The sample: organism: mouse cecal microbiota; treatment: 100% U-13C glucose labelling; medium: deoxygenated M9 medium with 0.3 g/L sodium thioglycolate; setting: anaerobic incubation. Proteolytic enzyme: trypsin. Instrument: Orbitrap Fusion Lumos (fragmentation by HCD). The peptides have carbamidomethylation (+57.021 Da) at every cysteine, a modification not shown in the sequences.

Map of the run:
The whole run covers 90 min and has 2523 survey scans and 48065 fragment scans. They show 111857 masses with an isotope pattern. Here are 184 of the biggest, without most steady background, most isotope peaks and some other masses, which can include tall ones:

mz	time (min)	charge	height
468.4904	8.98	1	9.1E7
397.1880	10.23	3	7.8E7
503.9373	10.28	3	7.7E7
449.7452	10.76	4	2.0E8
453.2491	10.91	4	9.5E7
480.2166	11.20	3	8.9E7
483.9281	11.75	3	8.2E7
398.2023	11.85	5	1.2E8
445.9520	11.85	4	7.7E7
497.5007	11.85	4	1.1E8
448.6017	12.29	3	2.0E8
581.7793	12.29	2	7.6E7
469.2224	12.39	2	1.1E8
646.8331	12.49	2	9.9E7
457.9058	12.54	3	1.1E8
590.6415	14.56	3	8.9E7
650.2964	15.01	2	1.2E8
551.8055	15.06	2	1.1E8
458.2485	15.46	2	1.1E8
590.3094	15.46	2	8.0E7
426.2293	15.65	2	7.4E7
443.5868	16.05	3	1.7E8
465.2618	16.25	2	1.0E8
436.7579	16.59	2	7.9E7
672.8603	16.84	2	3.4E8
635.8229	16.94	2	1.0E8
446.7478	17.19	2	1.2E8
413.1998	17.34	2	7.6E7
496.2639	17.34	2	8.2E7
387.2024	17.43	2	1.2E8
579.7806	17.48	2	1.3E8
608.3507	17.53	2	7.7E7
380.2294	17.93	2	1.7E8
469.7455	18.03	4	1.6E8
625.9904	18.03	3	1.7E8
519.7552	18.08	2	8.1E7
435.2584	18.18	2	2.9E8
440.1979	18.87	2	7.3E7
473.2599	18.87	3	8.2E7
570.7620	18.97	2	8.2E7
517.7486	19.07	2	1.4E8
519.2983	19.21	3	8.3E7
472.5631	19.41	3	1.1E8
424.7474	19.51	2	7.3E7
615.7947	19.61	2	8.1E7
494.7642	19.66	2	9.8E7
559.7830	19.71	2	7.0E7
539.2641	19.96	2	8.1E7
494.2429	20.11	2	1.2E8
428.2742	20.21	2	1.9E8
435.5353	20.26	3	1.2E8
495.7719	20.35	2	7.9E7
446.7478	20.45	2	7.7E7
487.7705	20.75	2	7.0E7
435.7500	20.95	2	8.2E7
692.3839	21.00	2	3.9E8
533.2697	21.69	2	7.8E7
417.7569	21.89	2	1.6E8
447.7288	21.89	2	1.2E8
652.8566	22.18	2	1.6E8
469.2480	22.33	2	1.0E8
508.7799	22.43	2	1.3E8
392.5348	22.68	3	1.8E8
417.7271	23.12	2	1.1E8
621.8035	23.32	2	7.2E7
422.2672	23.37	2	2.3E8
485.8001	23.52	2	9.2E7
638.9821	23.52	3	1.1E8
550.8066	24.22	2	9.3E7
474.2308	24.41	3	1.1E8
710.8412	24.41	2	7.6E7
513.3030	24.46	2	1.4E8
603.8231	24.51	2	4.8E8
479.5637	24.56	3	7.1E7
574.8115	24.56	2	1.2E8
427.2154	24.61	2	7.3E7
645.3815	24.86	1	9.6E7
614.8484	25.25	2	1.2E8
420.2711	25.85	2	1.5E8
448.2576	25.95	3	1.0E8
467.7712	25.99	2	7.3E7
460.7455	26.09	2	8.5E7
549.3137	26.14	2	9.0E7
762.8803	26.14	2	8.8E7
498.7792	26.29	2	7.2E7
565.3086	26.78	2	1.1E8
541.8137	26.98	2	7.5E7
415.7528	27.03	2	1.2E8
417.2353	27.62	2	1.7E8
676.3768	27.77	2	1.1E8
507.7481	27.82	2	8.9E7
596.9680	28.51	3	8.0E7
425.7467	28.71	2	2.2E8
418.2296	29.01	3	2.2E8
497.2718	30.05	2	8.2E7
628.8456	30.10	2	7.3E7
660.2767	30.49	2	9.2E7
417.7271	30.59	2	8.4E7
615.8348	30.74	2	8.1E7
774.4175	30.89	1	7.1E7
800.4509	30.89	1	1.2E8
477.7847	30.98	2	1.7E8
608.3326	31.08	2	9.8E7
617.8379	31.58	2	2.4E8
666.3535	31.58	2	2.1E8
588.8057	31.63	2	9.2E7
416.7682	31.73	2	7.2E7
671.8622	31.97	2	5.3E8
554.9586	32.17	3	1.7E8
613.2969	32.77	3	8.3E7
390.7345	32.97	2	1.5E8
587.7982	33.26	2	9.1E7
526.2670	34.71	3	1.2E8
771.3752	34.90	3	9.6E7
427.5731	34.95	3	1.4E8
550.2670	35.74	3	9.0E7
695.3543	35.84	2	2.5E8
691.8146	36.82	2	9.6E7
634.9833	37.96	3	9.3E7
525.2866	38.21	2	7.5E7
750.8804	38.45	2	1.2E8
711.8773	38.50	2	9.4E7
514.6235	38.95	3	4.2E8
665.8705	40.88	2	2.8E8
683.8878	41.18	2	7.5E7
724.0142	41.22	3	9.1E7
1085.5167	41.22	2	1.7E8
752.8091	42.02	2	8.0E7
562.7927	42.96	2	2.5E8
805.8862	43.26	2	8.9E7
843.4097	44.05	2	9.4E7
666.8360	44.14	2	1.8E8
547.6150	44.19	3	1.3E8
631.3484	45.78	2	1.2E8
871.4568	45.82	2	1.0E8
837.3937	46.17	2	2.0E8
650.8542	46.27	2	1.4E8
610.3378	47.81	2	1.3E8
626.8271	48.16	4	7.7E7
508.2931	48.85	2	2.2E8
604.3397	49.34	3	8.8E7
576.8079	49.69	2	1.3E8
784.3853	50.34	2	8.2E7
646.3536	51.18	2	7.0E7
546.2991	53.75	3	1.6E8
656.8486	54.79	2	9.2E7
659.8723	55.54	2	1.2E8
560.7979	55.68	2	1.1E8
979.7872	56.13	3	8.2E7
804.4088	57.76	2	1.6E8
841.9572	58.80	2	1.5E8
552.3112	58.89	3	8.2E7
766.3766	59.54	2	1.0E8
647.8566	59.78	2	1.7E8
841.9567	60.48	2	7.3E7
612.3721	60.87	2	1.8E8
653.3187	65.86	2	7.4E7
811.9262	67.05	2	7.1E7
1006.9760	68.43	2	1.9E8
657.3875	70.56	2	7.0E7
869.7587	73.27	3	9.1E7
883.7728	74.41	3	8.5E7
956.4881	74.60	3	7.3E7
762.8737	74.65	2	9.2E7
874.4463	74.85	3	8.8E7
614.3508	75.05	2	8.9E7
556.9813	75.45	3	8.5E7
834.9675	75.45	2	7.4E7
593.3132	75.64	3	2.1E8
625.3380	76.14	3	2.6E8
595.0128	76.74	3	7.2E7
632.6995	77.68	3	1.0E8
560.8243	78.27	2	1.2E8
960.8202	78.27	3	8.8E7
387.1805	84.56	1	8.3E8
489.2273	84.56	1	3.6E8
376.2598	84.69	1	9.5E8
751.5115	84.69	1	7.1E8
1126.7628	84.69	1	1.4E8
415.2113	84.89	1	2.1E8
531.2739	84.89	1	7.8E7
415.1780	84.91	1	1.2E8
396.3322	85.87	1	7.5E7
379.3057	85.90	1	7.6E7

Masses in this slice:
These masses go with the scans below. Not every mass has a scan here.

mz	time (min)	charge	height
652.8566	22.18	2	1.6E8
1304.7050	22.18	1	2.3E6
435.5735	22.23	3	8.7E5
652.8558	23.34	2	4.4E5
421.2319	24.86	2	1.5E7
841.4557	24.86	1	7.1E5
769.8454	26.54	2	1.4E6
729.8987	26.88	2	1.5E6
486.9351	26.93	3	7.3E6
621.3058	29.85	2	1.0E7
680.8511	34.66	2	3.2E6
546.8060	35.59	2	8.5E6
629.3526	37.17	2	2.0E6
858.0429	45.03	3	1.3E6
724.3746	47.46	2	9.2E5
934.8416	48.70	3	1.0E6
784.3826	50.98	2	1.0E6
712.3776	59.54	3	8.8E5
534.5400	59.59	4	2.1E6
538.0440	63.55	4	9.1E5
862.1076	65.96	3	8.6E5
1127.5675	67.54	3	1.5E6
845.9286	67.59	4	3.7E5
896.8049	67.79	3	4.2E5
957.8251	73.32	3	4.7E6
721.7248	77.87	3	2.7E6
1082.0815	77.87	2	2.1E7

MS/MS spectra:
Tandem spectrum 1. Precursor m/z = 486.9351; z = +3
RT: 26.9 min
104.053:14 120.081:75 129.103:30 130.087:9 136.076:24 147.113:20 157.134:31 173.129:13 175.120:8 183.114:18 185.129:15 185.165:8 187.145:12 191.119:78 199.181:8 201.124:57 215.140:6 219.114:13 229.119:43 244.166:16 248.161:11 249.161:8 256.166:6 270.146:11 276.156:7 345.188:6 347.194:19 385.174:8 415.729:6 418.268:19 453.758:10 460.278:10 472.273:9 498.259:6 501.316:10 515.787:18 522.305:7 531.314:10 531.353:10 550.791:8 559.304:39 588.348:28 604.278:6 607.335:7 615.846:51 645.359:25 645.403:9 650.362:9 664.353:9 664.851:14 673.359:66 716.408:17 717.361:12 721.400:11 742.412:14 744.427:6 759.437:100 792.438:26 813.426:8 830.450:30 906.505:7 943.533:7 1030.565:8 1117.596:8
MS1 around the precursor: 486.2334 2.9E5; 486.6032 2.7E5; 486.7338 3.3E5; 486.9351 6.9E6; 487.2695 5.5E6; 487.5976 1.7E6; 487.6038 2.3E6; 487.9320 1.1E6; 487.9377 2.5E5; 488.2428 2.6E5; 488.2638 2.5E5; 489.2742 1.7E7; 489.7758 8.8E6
Matched peaks:
129.10	y1-H2O
130.09	y1-NH3
147.11	y1
201.12	a2
229.12	b2
244.17	y2
345.19	STR internal
415.73	y7^2
472.27	y8^2
498.26	b5-H2O
501.32	y4
515.79	y9^2
550.79	y10-NH3^2
559.30	y10^2
588.35	y5
607.34	y11-NH3^2
615.85	y11^2
664.35	y12-H2O^2
664.85	y12-NH3^2
673.36	y12^2
716.41	y6
813.43	y7-NH3
830.45	y7
943.53	y8
1030.57	y9
1117.60	y10
Candidates, best first: {"IDLSSLNQSTRPK": "99%"}
Further peaks fit a co-eluting peptide: MNKTELVNAIAEK [z=3] - y2 276.16, y3 347.19, y4 460.28, y5 531.31, b5 604.28, y6 645.36, b6 717.36, y7 744.43

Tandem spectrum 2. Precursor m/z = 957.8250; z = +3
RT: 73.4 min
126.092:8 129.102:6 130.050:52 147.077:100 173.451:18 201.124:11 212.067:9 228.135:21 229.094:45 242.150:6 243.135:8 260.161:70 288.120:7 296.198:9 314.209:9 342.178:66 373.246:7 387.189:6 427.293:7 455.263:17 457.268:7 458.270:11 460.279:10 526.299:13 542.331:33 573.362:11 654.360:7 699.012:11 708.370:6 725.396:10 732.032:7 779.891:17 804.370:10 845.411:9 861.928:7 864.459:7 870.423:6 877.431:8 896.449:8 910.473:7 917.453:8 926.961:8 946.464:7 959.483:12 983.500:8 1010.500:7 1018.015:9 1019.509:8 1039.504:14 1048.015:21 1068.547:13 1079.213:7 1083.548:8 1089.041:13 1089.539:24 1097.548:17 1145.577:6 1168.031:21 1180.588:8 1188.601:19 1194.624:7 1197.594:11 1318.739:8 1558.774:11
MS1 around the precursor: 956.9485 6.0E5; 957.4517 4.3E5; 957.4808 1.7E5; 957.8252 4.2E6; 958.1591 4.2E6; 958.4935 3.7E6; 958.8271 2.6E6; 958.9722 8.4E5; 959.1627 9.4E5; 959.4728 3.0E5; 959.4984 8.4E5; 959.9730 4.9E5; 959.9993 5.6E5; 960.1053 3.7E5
Matched peaks:
130.05	y1-NH3
147.08	y1
201.12	LS internal
212.07	b2-NH3
228.14	NI internal
229.09	b2
242.15	y2-H2O
243.14	y2-NH3
260.16	y2
296.20	ILS-H2O internal
314.21	ILS internal
342.18	b3
373.25	y3
427.29	LSLL internal
455.26	b4
460.28	y4
573.36	y5
Candidates, best first: {"NNILSQAGQSMLSQANQQTQGVLSLLQ": "90%"}
Further peaks fit a co-eluting peptide: SAEVAEEEGFSDIAGVFR [z=2] - b3 288.12, b4 387.19, y8 864.46, y10 1068.55, y11 1197.59

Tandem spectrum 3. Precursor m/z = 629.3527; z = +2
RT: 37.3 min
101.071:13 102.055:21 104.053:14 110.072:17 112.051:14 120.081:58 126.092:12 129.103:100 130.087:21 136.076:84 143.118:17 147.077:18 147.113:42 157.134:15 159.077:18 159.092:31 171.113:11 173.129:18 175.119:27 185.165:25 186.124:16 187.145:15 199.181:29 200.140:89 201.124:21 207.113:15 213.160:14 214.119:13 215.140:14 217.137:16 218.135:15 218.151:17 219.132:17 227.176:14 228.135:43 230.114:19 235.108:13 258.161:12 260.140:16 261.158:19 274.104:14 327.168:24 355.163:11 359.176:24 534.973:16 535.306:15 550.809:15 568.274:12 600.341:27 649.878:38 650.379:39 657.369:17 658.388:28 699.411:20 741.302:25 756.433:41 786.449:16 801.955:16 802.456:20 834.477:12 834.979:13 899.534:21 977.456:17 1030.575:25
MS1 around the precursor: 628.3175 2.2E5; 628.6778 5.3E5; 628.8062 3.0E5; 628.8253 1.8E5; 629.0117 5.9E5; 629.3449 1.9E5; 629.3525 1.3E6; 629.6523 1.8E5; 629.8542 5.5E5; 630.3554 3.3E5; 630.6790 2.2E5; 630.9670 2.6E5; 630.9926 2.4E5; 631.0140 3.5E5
Matched peaks:
101.07	Q immonium
104.05	M immonium
129.10	y1-H2O
130.09	y1-NH3
147.11	y1
200.14	a2
228.14	b2
261.16	y2
359.18	b3
658.39	y7
786.45	y8
899.53	y9
1030.58	y10
Candidates, best first: {"NIMLQGGALVNK": "99%"}

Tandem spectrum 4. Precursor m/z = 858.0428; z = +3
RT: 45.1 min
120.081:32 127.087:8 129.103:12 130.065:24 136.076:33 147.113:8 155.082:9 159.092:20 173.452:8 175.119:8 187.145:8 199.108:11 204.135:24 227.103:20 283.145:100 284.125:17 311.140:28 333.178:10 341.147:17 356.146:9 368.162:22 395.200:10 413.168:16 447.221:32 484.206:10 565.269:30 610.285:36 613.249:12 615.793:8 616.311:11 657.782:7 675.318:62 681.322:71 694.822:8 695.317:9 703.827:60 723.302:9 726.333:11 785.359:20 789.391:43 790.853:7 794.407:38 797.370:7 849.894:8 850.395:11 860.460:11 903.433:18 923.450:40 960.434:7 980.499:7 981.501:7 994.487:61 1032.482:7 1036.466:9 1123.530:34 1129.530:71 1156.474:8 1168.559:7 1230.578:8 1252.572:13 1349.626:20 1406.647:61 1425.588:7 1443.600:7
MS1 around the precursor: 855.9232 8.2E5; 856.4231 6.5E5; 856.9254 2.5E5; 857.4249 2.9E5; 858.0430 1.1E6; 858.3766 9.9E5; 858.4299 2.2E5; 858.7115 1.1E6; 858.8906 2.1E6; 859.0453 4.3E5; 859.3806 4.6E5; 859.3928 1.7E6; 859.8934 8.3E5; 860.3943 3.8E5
Matched peaks:
120.08	F immonium
136.08	Y immonium
159.09	W immonium
175.12	y1
341.15	PEN internal
395.20	y7^2
565.27	y10^2
615.79	y11^2
675.32	y6-NH3
789.39	y7
903.43	y8
1032.48	y9
1129.53	y10
1156.47	b9
1230.58	y11
1425.59	b11-H2O
1443.60	b11
Candidates, best first: {"FQDYHYTNSWTPENPGAEYPR": "90%"}
Further peaks fit a co-eluting peptide: FYGPEEAEIAYNEGK [z=2] - y1 147.11, y2 204.14, b2 311.14, y3 333.18, b3 368.16, y4 447.22, y5 610.29, y6 681.32, b6 723.30, y7 794.41, y8 923.45, y9 994.49, b9 1036.47, y10 1123.53, y11 1252.57, y12 1349.63, y13 1406.65

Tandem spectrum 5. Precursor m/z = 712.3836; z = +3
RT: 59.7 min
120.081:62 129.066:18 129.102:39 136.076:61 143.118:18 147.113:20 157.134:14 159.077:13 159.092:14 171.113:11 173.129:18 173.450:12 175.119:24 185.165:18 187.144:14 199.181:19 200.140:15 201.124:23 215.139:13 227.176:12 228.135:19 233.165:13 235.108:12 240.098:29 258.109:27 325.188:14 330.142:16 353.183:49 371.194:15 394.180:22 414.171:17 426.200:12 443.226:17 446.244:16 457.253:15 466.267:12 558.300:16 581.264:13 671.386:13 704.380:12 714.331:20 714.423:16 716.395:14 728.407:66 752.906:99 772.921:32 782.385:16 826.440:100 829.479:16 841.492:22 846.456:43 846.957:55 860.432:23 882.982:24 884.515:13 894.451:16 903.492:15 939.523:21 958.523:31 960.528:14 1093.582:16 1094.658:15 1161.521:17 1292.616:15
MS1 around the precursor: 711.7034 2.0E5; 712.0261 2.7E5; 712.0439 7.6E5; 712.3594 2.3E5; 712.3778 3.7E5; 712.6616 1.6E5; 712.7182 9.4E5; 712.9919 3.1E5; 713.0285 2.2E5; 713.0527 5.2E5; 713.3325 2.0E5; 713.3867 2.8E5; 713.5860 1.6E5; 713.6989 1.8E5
Matched peaks:
120.08	F immonium
136.08	Y immonium
175.12	y1
240.10	b2-H2O
258.11	b2
353.18	b3-H2O
371.19	b3
466.27	b4-H2O
704.38	y11^2
752.91	y12^2
826.44	y13^2
882.98	y14^2
939.52	y15^2
Candidates, best first: {"EQLIFPEIEYDKIDKVR": "45%", "EQIIFPEIEYDKIDKVR": "45%"}

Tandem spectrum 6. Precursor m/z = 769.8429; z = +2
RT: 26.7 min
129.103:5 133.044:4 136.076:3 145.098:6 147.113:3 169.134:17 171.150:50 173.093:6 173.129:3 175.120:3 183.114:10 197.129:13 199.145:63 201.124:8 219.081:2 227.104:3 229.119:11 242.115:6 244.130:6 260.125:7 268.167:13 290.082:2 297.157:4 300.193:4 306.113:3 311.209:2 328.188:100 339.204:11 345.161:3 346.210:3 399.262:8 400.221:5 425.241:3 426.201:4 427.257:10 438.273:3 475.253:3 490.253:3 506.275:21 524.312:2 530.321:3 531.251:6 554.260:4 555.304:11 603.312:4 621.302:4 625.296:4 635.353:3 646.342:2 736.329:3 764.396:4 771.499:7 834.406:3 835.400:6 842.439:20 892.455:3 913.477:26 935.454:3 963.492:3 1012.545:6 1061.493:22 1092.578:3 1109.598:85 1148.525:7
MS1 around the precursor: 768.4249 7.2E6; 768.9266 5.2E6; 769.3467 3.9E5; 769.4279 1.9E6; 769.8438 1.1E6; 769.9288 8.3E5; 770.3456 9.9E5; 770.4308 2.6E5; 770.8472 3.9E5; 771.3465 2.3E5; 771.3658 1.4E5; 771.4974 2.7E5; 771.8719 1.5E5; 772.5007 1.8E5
Matched peaks:
136.08	Y immonium
145.10	a2
173.09	b2
175.12	y1
242.12	b3-H2O
260.13	b3
506.28	y4
531.25	y9^2
621.30	y5
736.33	y6
835.40	y7
1061.49	y9
1148.53	y10
Candidates, best first: {"TASMSPEVDDPAYR": "90%"}

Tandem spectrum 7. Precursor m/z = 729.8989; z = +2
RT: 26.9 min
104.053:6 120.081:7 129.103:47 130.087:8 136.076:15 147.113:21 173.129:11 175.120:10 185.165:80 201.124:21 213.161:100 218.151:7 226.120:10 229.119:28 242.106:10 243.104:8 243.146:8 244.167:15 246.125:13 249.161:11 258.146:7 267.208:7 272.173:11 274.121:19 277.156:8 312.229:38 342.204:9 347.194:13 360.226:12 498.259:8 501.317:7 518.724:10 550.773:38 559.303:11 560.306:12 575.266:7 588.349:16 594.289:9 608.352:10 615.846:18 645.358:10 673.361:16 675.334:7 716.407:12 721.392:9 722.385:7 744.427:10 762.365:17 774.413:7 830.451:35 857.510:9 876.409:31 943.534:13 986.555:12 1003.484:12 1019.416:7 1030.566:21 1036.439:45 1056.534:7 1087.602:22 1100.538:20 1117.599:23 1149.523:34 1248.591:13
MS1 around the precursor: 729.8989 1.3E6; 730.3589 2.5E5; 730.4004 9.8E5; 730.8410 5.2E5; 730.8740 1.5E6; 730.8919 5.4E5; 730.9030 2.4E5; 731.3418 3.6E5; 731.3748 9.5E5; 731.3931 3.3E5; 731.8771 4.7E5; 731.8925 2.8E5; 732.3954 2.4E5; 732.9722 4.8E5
The same neutral mass as scan 1, at another charge and at about the same time. The peaks in common include that scan's y6, y7, y8, y9, y10, y10^2, y11^2 and y12^2.
Matched peaks:
129.10	y1-H2O
130.09	y1-NH3
147.11	y1
201.12	a2
229.12	b2
244.17	y2
342.20	b3
498.26	b5-H2O
501.32	y4
559.30	y10^2
588.35	y5
615.85	y11^2
673.36	y12^2
716.41	y6
721.39	p-NH3^2
830.45	y7
943.53	y8
1030.57	y9
1117.60	y10
Candidates, best first: {"IDLSSLNQSTRPK": "99%"}
Further peaks fit a co-eluting peptide: VLVLCNSDAEAAAK [z=2] - b2 213.16, y2 218.15, b3 312.23, y4 360.23, y6 560.31, y7 675.33, y8 762.37, y9 876.41, y10 1036.44, y11 1149.52, y12 1248.59

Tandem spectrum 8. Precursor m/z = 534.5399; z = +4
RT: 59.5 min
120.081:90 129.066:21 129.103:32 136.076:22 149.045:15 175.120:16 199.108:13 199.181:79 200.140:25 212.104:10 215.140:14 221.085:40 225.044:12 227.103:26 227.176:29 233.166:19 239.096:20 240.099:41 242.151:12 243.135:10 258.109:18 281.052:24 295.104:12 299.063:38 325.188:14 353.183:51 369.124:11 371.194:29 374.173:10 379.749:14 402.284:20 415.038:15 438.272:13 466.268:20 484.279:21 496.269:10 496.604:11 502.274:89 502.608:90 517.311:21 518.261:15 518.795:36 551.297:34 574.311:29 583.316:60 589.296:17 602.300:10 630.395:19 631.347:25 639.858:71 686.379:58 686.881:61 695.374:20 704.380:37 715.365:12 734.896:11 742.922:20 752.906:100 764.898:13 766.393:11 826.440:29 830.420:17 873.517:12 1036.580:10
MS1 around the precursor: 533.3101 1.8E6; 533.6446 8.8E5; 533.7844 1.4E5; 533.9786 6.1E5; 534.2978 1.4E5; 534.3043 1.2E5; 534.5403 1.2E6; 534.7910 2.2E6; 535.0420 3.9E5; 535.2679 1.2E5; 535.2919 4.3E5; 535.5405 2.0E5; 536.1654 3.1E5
Matched peaks:
120.08	F immonium
136.08	Y immonium
175.12	y1
199.11	PE-CO internal
199.18	LI-CO internal
215.14	EI-CO internal
227.10	PE internal
227.18	LI internal
240.10	b2-H2O
242.15	QL internal
243.14	EI internal
258.11	b2
353.18	b3-H2O
371.19	b3
374.17	FPE internal
379.75	y6^2
402.28	y3
466.27	b4-H2O
484.28	b4
502.27	y12^3
502.61	y12^3 iso1
517.31	y4
518.80	y8^2
551.30	y13^3
574.31	y9-H2O^2
583.32	y9^2
630.40	y5
631.35	b5
639.86	y10^2
695.37	y11-H2O^2
704.38	y11^2
752.91	y12^2
826.44	y13^2
873.52	y7
1036.58	y8
Candidates, best first: {"EQLIFPEIEYDKIDKVR": "50%", "EQIIFPEIEYDKIDKVR": "50%"}

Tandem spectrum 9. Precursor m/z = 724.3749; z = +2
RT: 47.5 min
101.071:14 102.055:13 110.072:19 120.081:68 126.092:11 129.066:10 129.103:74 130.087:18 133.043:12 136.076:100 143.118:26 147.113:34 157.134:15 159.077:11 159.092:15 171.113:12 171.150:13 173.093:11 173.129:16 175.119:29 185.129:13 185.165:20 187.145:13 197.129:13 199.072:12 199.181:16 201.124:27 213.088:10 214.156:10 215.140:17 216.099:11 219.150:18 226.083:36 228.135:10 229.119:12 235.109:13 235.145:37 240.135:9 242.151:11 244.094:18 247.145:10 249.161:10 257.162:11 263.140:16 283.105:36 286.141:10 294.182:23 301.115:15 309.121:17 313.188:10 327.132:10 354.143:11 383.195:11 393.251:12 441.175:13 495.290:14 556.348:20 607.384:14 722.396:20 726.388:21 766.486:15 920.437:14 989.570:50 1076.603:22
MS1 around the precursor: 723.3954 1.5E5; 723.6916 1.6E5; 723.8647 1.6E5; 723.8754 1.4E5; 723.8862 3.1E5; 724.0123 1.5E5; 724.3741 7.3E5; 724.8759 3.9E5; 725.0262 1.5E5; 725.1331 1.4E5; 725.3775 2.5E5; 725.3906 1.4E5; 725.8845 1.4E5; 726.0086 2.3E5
Matched peaks:
102.06	a1
120.08	F immonium
129.10	y1-H2O
130.09	y1-NH3
147.11	y1
216.10	a2
226.08	b2-H2O
244.09	b2
283.11	b3-H2O
286.14	DAV internal
294.18	y2
301.12	b3
354.14	b4-H2O
383.20	PDAV internal
393.25	y3
441.18	b5-H2O
495.29	y9^2
607.38	y5
989.57	y9
1076.60	y10
Candidates, best first: {"ENGASPDAVTIVFK": "99%"}

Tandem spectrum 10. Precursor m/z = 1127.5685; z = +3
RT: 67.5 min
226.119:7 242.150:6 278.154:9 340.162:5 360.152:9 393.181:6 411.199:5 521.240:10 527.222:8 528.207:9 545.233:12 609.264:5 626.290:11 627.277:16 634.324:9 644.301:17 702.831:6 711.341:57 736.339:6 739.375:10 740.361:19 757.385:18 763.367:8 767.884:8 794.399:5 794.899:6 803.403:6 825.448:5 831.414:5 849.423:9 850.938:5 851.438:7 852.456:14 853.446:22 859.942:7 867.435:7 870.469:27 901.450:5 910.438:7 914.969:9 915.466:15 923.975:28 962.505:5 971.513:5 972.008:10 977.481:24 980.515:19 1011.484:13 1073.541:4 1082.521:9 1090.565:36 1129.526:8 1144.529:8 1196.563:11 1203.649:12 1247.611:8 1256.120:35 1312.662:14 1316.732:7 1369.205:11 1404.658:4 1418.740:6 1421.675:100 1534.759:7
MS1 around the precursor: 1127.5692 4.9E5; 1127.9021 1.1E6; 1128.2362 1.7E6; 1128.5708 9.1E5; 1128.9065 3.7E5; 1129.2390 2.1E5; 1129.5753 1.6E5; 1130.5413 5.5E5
Matched peaks:
226.12	PQ internal
242.15	IQ internal
278.15	y2
340.16	PQN internal
360.15	b4
393.18	y3
411.20	PQNA internal
521.24	y4
527.22	b6-H2O
528.21	b6-NH3
545.23	b6
626.29	b7-H2O
627.28	b7-NH3
634.32	y5
644.30	b7
702.83	y12-NH3^2
711.34	y12^2
739.38	b8-H2O
740.36	b8-NH3
757.39	b8
763.37	y6
767.88	y13^2
794.40	b16-H2O^2
794.90	b16-H2O^2 iso1
803.40	b16^2
850.94	b17-H2O^2
851.44	b17-NH3^2
852.46	b9-H2O
853.45	b9-NH3
859.94	b17^2
870.47	b9
910.44	y7
914.97	b18-H2O^2
915.47	b18-NH3^2
923.98	b18^2
971.51	b19-H2O^2
972.01	b19-NH3^2
980.52	b19^2
1011.48	y8
1082.52	y9
1196.56	y10
1247.61	y22-NH3^2
1256.12	y22^2
1312.66	y23^2
1369.21	y24^2
1404.66	y12-NH3
1418.74	y25^2
1421.68	y12
1534.76	y13
Candidates, best first: {"SGNTGQVLLPTNHNATIQIPQNATFEIQDMK": "99%"}

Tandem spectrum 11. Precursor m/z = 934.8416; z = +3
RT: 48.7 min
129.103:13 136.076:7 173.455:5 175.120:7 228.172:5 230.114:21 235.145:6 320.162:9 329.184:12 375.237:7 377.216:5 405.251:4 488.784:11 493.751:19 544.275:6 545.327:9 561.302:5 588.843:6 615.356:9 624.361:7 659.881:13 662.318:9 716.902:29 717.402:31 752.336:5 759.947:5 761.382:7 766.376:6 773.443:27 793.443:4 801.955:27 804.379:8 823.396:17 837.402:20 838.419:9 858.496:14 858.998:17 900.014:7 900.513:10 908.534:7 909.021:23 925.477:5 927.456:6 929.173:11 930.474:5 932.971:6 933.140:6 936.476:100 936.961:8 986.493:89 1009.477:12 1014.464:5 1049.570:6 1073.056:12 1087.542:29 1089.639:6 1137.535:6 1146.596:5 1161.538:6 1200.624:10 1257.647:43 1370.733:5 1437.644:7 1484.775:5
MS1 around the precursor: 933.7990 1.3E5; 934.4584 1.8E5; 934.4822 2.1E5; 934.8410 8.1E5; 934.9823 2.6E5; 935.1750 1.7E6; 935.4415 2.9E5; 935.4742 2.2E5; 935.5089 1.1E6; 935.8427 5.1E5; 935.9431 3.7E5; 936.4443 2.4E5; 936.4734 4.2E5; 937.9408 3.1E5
Matched peaks: nothing assigned
Candidates, best first: no confident match

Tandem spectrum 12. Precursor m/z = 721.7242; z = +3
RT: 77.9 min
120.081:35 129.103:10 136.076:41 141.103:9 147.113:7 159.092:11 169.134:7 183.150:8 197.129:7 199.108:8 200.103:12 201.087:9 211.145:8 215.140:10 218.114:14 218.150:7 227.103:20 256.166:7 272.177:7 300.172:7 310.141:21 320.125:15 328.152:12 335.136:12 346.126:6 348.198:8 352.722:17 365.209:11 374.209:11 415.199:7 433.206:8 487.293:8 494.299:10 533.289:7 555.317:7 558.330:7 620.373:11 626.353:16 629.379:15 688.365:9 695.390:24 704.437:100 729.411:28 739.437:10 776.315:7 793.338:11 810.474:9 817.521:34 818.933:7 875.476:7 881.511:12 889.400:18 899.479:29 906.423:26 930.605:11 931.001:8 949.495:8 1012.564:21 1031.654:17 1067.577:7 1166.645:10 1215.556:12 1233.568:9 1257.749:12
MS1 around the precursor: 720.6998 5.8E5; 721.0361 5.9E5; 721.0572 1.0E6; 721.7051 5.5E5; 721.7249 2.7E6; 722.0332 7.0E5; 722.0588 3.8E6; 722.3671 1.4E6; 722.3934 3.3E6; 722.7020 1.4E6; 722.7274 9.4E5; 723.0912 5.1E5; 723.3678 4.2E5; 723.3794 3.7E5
Matched peaks:
129.10	y1-H2O
136.08	Y immonium
147.11	y1
183.15	LP-CO internal
197.13	TL-H2O internal
199.11	PE-CO internal
211.15	LP internal
215.14	TL internal
218.15	y2
227.10	PE internal
310.14	PET-H2O internal
328.15	PET internal
335.14	b3
346.13	SEE internal
352.72	y6^2
374.21	PIY internal
487.29	LPIY internal
494.30	y4
558.33	PIYLA internal
620.37	y11-H2O^2
629.38	y11^2
704.44	y6
776.32	b7-NH3
793.34	b7
817.52	y7
889.40	b8-NH3
906.42	b8
930.61	y8
1031.65	y9
1215.56	b11-H2O
1233.57	b11
1257.75	y11
Candidates, best first: {"YGNLSEELPETLLPIYLAK": "99%"}

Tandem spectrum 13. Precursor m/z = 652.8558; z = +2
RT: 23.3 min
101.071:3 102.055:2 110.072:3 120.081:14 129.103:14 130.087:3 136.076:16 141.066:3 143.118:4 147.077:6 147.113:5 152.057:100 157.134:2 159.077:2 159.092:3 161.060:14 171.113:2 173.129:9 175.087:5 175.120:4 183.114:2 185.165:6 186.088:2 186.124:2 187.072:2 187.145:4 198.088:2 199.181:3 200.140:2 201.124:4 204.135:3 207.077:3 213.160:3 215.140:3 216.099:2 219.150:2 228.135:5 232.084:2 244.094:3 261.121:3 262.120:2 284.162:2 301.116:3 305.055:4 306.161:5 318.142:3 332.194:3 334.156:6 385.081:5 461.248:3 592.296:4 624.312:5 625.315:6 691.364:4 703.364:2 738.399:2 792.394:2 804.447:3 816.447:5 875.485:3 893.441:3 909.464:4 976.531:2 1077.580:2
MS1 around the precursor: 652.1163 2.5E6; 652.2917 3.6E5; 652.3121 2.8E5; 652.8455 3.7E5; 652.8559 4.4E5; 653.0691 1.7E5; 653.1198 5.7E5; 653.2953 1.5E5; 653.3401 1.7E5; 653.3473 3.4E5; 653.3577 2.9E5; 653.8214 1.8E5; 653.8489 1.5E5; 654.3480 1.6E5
Matched peaks:
102.06	E immonium
129.10	y1-H2O
130.09	y1-NH3
147.11	y1
200.14	a2
228.14	b2
592.30	y6
691.36	y7
804.45	y8
875.49	y9
976.53	y10
1077.58	y11
Candidates, best first: {"INTTAIVGSEATK": "90%"}

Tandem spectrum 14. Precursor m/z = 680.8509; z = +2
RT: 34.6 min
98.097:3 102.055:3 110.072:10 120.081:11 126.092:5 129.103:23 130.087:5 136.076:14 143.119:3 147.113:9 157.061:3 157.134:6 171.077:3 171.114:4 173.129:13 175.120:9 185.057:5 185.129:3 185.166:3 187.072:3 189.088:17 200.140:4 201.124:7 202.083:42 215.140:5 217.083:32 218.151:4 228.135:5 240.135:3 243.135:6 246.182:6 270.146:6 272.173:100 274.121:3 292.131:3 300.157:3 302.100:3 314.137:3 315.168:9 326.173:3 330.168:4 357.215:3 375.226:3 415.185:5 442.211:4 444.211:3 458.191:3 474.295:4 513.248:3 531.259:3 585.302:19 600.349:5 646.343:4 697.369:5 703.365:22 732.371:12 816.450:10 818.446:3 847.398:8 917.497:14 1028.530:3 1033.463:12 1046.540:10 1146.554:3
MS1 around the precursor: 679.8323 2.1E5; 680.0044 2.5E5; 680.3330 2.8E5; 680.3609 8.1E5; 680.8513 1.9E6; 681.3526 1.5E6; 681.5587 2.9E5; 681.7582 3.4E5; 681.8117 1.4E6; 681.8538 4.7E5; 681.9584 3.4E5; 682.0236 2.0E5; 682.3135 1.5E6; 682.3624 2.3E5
Matched peaks:
102.06	E immonium
129.10	y1-H2O
130.09	y1-NH3
147.11	y1
185.06	b2-NH3
202.08	b2
228.14	LGG internal
246.18	y2
315.17	b3
357.22	y3-H2O
375.23	y3
444.21	b4
474.30	y4
646.34	y6
703.37	y7
816.45	y8
917.50	y9
1028.53	y10-H2O
1046.54	y10
Candidates, best first: {"SNIETLGGDVEVK": "99%"}

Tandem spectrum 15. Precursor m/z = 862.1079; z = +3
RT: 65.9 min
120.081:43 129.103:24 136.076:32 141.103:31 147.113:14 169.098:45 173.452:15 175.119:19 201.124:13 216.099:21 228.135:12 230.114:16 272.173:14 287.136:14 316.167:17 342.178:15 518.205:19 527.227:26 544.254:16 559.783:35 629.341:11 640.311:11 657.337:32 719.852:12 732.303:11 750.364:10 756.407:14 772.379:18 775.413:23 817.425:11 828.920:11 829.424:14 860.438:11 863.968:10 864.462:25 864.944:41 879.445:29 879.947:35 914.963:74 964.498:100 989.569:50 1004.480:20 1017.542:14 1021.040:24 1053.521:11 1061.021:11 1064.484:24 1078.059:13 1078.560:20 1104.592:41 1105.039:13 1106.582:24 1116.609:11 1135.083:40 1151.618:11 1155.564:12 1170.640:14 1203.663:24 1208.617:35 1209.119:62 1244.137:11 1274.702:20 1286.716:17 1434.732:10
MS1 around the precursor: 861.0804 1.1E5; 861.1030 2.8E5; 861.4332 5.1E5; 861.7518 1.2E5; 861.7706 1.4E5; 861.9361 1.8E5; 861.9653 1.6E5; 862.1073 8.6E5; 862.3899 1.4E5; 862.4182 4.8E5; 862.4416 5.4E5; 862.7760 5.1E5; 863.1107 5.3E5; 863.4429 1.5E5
Matched peaks:
120.08	F immonium
141.10	a2
169.10	b2
175.12	y1
201.12	TV internal
228.14	NI internal
316.17	b3
342.18	GGNI internal
527.23	b6-NH3
544.25	b6
559.78	y9^2
629.34	a7
640.31	b7-NH3
657.34	b7
756.41	b8
772.38	y13^2
828.92	y14^2
829.42	y14^2 iso1
879.45	y15^2
879.95	y15^2 iso1
914.96	y16^2
964.50	y17^2
1021.04	y18^2
1061.02	b20-H2O^2
1078.06	y19^2
1078.56	y19^2 iso1
1106.58	y20^2
1135.08	y21^2
1208.62	y22^2
1209.12	y22^2 iso1
1244.14	y23^2
Candidates, best first: {"PAFGGNIVATIVNPDCRPQMATVR": "99%"}

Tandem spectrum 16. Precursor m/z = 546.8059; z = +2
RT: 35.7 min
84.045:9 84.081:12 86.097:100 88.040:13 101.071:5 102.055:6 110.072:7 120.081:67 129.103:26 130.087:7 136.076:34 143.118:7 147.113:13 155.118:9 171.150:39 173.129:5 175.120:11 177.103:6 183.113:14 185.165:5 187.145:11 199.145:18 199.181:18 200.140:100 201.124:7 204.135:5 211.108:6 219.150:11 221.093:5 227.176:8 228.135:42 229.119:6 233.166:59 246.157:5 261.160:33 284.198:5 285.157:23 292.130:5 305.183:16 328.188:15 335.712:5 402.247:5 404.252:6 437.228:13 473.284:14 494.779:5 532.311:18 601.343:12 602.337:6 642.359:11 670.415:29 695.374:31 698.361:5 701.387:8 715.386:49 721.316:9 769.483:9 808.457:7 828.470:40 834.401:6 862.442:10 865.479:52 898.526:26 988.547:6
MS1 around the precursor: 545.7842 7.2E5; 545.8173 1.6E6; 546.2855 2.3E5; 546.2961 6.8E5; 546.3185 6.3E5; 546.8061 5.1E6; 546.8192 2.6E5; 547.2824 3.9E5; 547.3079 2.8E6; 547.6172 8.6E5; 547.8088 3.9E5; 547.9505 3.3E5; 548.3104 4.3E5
Matched peaks:
84.08	K-NH3 immonium
86.10	L/I immonium
129.10	y1-H2O
130.09	y1-NH3
136.08	Y immonium
147.11	y1
200.14	a2
204.14	y2
211.11	b2-NH3
228.14	b2
284.20	LGL internal
285.16	b3
292.13	YGA internal
305.18	y3
404.25	y4
532.31	y6
695.37	y7
808.46	y8
865.48	y9
Candidates, best first: {"NLGLYGAVTGK": "99%"}

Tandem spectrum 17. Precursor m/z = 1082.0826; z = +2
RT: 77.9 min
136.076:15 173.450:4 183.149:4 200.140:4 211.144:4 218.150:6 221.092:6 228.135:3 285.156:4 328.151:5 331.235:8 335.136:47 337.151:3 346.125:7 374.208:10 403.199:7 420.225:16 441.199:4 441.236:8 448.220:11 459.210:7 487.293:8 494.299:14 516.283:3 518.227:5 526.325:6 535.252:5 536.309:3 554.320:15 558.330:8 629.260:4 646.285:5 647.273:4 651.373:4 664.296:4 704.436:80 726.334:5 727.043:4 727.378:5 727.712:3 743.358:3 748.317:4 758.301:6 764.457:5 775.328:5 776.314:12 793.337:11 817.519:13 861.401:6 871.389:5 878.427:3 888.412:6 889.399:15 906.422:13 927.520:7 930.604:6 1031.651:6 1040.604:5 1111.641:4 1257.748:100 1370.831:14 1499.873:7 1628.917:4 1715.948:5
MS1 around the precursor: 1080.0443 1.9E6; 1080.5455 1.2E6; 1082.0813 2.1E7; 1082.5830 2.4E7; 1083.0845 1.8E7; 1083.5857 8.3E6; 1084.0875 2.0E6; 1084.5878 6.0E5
The same neutral mass as scan 12, in a different charge state and at about the same time. Shared peaks include that scan's b8, y2, y4, y6, y7, y8, y9 and y11.
Matched peaks:
136.08	Y immonium
183.15	LP-CO internal
200.14	y2-H2O
211.14	LP internal
218.15	y2
221.09	b2
228.14	NL internal
285.16	GNL internal
328.15	PET internal
331.24	y3
335.14	b3
346.13	SEE internal
374.21	PIY internal
420.23	a4
441.24	LPET internal
448.22	b4
459.21	LSEE internal
487.29	LPIY internal
494.30	y4
518.23	b5-NH3
535.25	b5
554.32	PETLL internal
558.33	PIYLA internal
646.29	b6-H2O
647.27	b6-NH3
651.37	PETLLP internal
664.30	b6
704.44	y6
775.33	b7-H2O
776.31	b7-NH3
793.34	b7
817.52	y7
878.43	a8
888.41	b8-H2O
889.40	b8-NH3
906.42	b8
930.60	y8
1031.65	y9
1257.75	y11
1370.83	y12
1499.87	y13
1628.92	y14
1715.95	y15
Candidates, best first: {"YGNLSEELPETLLPIYLAK": "99%"}

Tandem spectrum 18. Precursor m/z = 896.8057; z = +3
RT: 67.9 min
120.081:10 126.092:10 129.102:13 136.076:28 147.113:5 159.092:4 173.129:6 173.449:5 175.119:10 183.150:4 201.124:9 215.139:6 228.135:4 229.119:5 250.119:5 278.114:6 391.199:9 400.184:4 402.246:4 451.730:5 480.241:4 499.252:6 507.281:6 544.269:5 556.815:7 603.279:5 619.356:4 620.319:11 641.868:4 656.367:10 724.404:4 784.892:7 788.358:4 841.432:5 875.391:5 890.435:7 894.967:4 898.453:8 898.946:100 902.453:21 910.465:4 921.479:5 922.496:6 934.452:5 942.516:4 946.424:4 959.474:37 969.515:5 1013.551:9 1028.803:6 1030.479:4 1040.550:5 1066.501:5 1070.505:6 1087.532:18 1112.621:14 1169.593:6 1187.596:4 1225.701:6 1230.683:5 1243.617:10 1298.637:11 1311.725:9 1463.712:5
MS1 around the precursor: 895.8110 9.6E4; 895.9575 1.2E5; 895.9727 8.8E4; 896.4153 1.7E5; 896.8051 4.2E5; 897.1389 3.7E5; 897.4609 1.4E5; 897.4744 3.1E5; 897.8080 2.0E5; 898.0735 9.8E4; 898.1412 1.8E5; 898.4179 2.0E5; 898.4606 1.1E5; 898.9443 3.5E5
Matched peaks:
136.08	Y immonium
175.12	y1
215.14	a2
228.14	VQ internal
278.11	GYG internal
391.20	IGYG internal
402.25	y3
451.73	y8^2
480.24	y9^2
507.28	b9^2
544.27	y10^2
556.82	b10^2
620.32	y5
641.87	b12^2
902.45	y8
942.52	b8
959.47	y9
1013.55	b9
1070.51	y10-NH3
1087.53	y10
1112.62	b10
1225.70	b11
1243.62	y12
1463.71	y14
Candidates, best first: {"EILKDETIAVIGYGVQGPGQSMNLR": "99%"}

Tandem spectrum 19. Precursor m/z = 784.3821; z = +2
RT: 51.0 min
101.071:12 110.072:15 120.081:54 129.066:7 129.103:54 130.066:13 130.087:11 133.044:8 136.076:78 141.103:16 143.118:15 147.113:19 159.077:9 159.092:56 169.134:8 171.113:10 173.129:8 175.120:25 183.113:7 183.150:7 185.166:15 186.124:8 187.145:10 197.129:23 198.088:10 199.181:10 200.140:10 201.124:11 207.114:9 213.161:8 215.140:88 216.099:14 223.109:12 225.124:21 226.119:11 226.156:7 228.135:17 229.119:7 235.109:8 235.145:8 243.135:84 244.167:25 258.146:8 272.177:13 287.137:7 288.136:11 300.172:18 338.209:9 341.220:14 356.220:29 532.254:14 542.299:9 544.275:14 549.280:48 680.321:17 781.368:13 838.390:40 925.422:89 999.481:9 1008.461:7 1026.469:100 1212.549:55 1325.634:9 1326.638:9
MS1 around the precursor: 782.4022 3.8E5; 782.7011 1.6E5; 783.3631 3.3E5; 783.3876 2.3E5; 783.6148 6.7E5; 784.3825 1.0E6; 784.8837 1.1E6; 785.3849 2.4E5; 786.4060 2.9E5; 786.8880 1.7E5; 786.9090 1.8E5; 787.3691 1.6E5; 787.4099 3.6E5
Matched peaks:
136.08	Y immonium
159.08	GT internal
159.09	W immonium
175.12	y1
215.14	a2
225.12	b2-H2O
243.14	b2
272.18	IW-CO internal
288.14	WT internal
300.17	IW internal
338.21	b3-H2O
356.22	b3
532.25	y4-NH3
542.30	b4
549.28	y4
680.32	y5
781.37	y6
838.39	y7
925.42	y8
1008.46	y9-H2O
1026.47	y9
1212.55	y10
1325.63	y11
1326.64	y11 iso1
Candidates, best first: {"EIIWTSGTMPNYR": "99%"}

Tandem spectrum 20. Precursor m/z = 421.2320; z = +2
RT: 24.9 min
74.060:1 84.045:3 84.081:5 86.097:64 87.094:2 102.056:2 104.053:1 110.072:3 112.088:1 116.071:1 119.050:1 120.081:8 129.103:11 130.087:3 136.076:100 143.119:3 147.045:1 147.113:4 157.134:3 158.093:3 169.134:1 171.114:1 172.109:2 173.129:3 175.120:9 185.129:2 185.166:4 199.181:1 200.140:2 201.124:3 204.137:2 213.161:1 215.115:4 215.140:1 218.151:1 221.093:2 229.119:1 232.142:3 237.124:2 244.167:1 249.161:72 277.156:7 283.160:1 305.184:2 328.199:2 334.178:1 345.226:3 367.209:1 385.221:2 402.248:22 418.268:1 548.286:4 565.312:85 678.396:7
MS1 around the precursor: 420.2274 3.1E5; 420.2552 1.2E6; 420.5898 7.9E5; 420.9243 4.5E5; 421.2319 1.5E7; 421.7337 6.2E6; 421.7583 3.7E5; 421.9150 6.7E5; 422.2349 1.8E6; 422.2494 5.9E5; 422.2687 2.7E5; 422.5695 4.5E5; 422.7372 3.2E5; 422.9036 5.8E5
Matched peaks:
86.10	L/I immonium
112.09	R-NH3 immonium
136.08	Y immonium
143.12	GI-CO internal
158.09	y1-NH3
171.11	GI internal
175.12	y1
215.12	y2-NH3
221.09	YG internal
232.14	y2
249.16	a2
277.16	b2
283.16	y5^2
328.20	y3-NH3
334.18	IYG internal
345.23	y3
385.22	y4-NH3
402.25	y4
548.29	y5-NH3
565.31	y5
678.40	y6
Candidates, best first: {"YIYGIGR": "99%"}

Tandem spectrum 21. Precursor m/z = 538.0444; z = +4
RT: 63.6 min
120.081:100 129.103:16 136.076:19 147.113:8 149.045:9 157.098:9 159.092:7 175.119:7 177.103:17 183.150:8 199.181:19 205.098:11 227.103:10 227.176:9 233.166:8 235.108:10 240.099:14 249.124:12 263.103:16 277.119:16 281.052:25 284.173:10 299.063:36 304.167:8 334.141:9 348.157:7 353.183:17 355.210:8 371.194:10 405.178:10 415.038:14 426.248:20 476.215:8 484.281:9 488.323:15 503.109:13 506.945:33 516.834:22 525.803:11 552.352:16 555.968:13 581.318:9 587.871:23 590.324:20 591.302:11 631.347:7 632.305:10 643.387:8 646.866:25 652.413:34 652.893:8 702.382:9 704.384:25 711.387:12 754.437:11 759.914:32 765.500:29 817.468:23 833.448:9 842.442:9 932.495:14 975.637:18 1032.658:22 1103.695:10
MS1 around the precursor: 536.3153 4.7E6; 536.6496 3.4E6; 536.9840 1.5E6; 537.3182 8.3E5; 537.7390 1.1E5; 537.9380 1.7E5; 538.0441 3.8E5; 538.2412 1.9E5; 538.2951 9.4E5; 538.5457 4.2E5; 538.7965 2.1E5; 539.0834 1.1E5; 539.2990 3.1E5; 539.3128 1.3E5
Matched peaks:
120.08	F immonium
136.08	Y immonium
175.12	y1
240.10	b2-H2O
353.18	b3-H2O
371.19	b3
484.28	b4
506.95	y12^3
525.80	y8^2
555.97	y13^3
581.32	y9-H2O^2
590.32	y9^2
631.35	b5
646.87	y10^2
702.38	y11-H2O^2
711.39	y11^2
759.91	y12^2
833.45	y13^2
Candidates, best first: {"EQLIFPEIEYDKID[Methyl]KVR": "35%", "EQLIFPEIEYD[Methyl]KIDKVR": "35%", "EQLIFPEIEYDKIDK[Methyl]VR": "5%", "EQIIFPEIEYDKIDK[Methyl]VR": "5%"}

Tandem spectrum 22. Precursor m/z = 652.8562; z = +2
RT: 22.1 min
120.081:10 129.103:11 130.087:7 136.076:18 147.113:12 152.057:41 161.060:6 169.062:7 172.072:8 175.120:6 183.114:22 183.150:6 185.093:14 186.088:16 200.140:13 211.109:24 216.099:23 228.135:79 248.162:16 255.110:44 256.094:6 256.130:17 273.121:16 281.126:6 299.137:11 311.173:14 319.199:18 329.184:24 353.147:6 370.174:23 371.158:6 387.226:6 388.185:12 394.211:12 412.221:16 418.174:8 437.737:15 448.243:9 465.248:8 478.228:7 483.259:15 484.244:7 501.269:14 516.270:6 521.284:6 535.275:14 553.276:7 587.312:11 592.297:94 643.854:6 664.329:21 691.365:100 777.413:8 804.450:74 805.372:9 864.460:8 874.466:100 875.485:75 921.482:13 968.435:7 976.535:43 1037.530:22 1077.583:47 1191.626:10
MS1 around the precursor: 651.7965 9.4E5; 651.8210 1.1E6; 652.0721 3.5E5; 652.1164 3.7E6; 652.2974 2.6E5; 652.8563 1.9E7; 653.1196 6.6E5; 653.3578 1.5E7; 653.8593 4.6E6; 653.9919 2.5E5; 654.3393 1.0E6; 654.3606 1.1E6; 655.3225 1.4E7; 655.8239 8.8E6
The same precursor as scan 13. The peaks in common include scan 13's b2, y1, y6, y7, y8, y9, y10 and y11.
Matched peaks:
129.10	y1-H2O
130.09	y1-NH3
147.11	y1
200.14	a2
211.11	b2-NH3
216.10	NT internal
228.14	b2
248.16	y2
311.17	b3-H2O
319.20	y3
329.18	b3
387.23	TTAI internal
388.19	NTTA internal
412.22	b4-H2O
448.24	y4
483.26	b5-H2O
484.24	b5-NH3
501.27	b5
535.28	y5
587.31	y12-H2O^2
592.30	y6
643.85	p-H2O^2
691.37	y7
804.45	y8
875.49	y9
976.54	y10
1077.58	y11
1191.63	y12
Candidates, best first: {"INTTAIVGSEATK": "99%"}

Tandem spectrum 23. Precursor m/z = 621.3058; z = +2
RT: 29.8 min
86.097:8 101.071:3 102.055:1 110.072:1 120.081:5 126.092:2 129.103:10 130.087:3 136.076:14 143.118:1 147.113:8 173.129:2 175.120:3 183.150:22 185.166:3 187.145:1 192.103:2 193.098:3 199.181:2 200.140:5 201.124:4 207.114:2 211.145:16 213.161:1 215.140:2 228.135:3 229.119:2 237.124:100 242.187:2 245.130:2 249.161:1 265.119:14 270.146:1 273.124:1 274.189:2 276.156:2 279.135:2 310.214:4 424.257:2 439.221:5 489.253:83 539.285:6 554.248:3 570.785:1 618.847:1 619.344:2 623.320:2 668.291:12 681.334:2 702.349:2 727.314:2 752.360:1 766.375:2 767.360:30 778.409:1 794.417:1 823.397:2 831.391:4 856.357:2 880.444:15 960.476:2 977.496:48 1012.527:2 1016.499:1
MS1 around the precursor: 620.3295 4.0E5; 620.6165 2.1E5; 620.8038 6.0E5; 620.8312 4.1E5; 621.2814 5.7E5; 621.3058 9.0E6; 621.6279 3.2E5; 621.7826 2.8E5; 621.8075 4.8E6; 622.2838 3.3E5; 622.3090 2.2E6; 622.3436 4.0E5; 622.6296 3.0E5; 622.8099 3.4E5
Matched peaks:
86.10	L/I immonium
102.06	E immonium
129.10	y1-H2O
130.09	y1-NH3
136.08	Y immonium
147.11	y1
183.15	PL-CO internal
185.17	LV-CO internal
211.15	PL internal
213.16	LV internal
237.12	a2
265.12	b2
276.16	y2
310.21	PLV internal
424.26	PLVN internal
439.22	y3
489.25	y8^2
539.29	PLVND internal
554.25	y4
570.79	y9^2
668.29	y5
702.35	PLVNDY internal
767.36	y6
880.44	y7
960.48	y8-NH3
977.50	y8
Candidates, best first: {"TYPLVNDYEK": "99%"}

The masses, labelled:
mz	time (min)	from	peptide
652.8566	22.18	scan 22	INTTAIVGSEATK
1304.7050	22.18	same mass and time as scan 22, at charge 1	INTTAIVGSEATK
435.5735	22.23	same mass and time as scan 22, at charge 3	INTTAIVGSEATK
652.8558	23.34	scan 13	INTTAIVGSEATK
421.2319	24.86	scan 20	YIYGIGR
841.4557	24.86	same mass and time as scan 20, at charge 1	YIYGIGR
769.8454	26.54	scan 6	TASMSPEVDDPAYR
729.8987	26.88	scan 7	IDLSSLNQSTRPK
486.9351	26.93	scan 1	IDLSSLNQSTRPK
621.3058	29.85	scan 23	TYPLVNDYEK
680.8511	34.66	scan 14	SNIETLGGDVEVK
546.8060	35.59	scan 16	NLGLYGAVTGK
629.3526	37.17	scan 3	NIMLQGGALVNK
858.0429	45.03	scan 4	FQDYHYTNSWTPENPGAEYPR
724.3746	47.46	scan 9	ENGASPDAVTIVFK
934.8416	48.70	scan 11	unknown
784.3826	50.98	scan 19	EIIWTSGTMPNYR
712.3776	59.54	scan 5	EQLIFPEIEYDKIDKVR (I or L uncertain)
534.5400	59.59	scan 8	EQLIFPEIEYDKIDKVR (I or L uncertain)
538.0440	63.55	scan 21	EQLIFPEIEYDKID[Methyl]KVR (only a guess)
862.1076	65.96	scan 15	PAFGGNIVATIVNPDCRPQMATVR
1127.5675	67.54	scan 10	SGNTGQVLLPTNHNATIQIPQNATFEIQDMK
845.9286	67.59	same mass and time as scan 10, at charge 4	SGNTGQVLLPTNHNATIQIPQNATFEIQDMK
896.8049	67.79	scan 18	EILKDETIAVIGYGVQGPGQSMNLR
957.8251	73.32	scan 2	NNILSQAGQSMLSQANQQTQGVLSLLQ
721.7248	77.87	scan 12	YGNLSEELPETLLPIYLAK
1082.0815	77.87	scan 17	YGNLSEELPETLLPIYLAK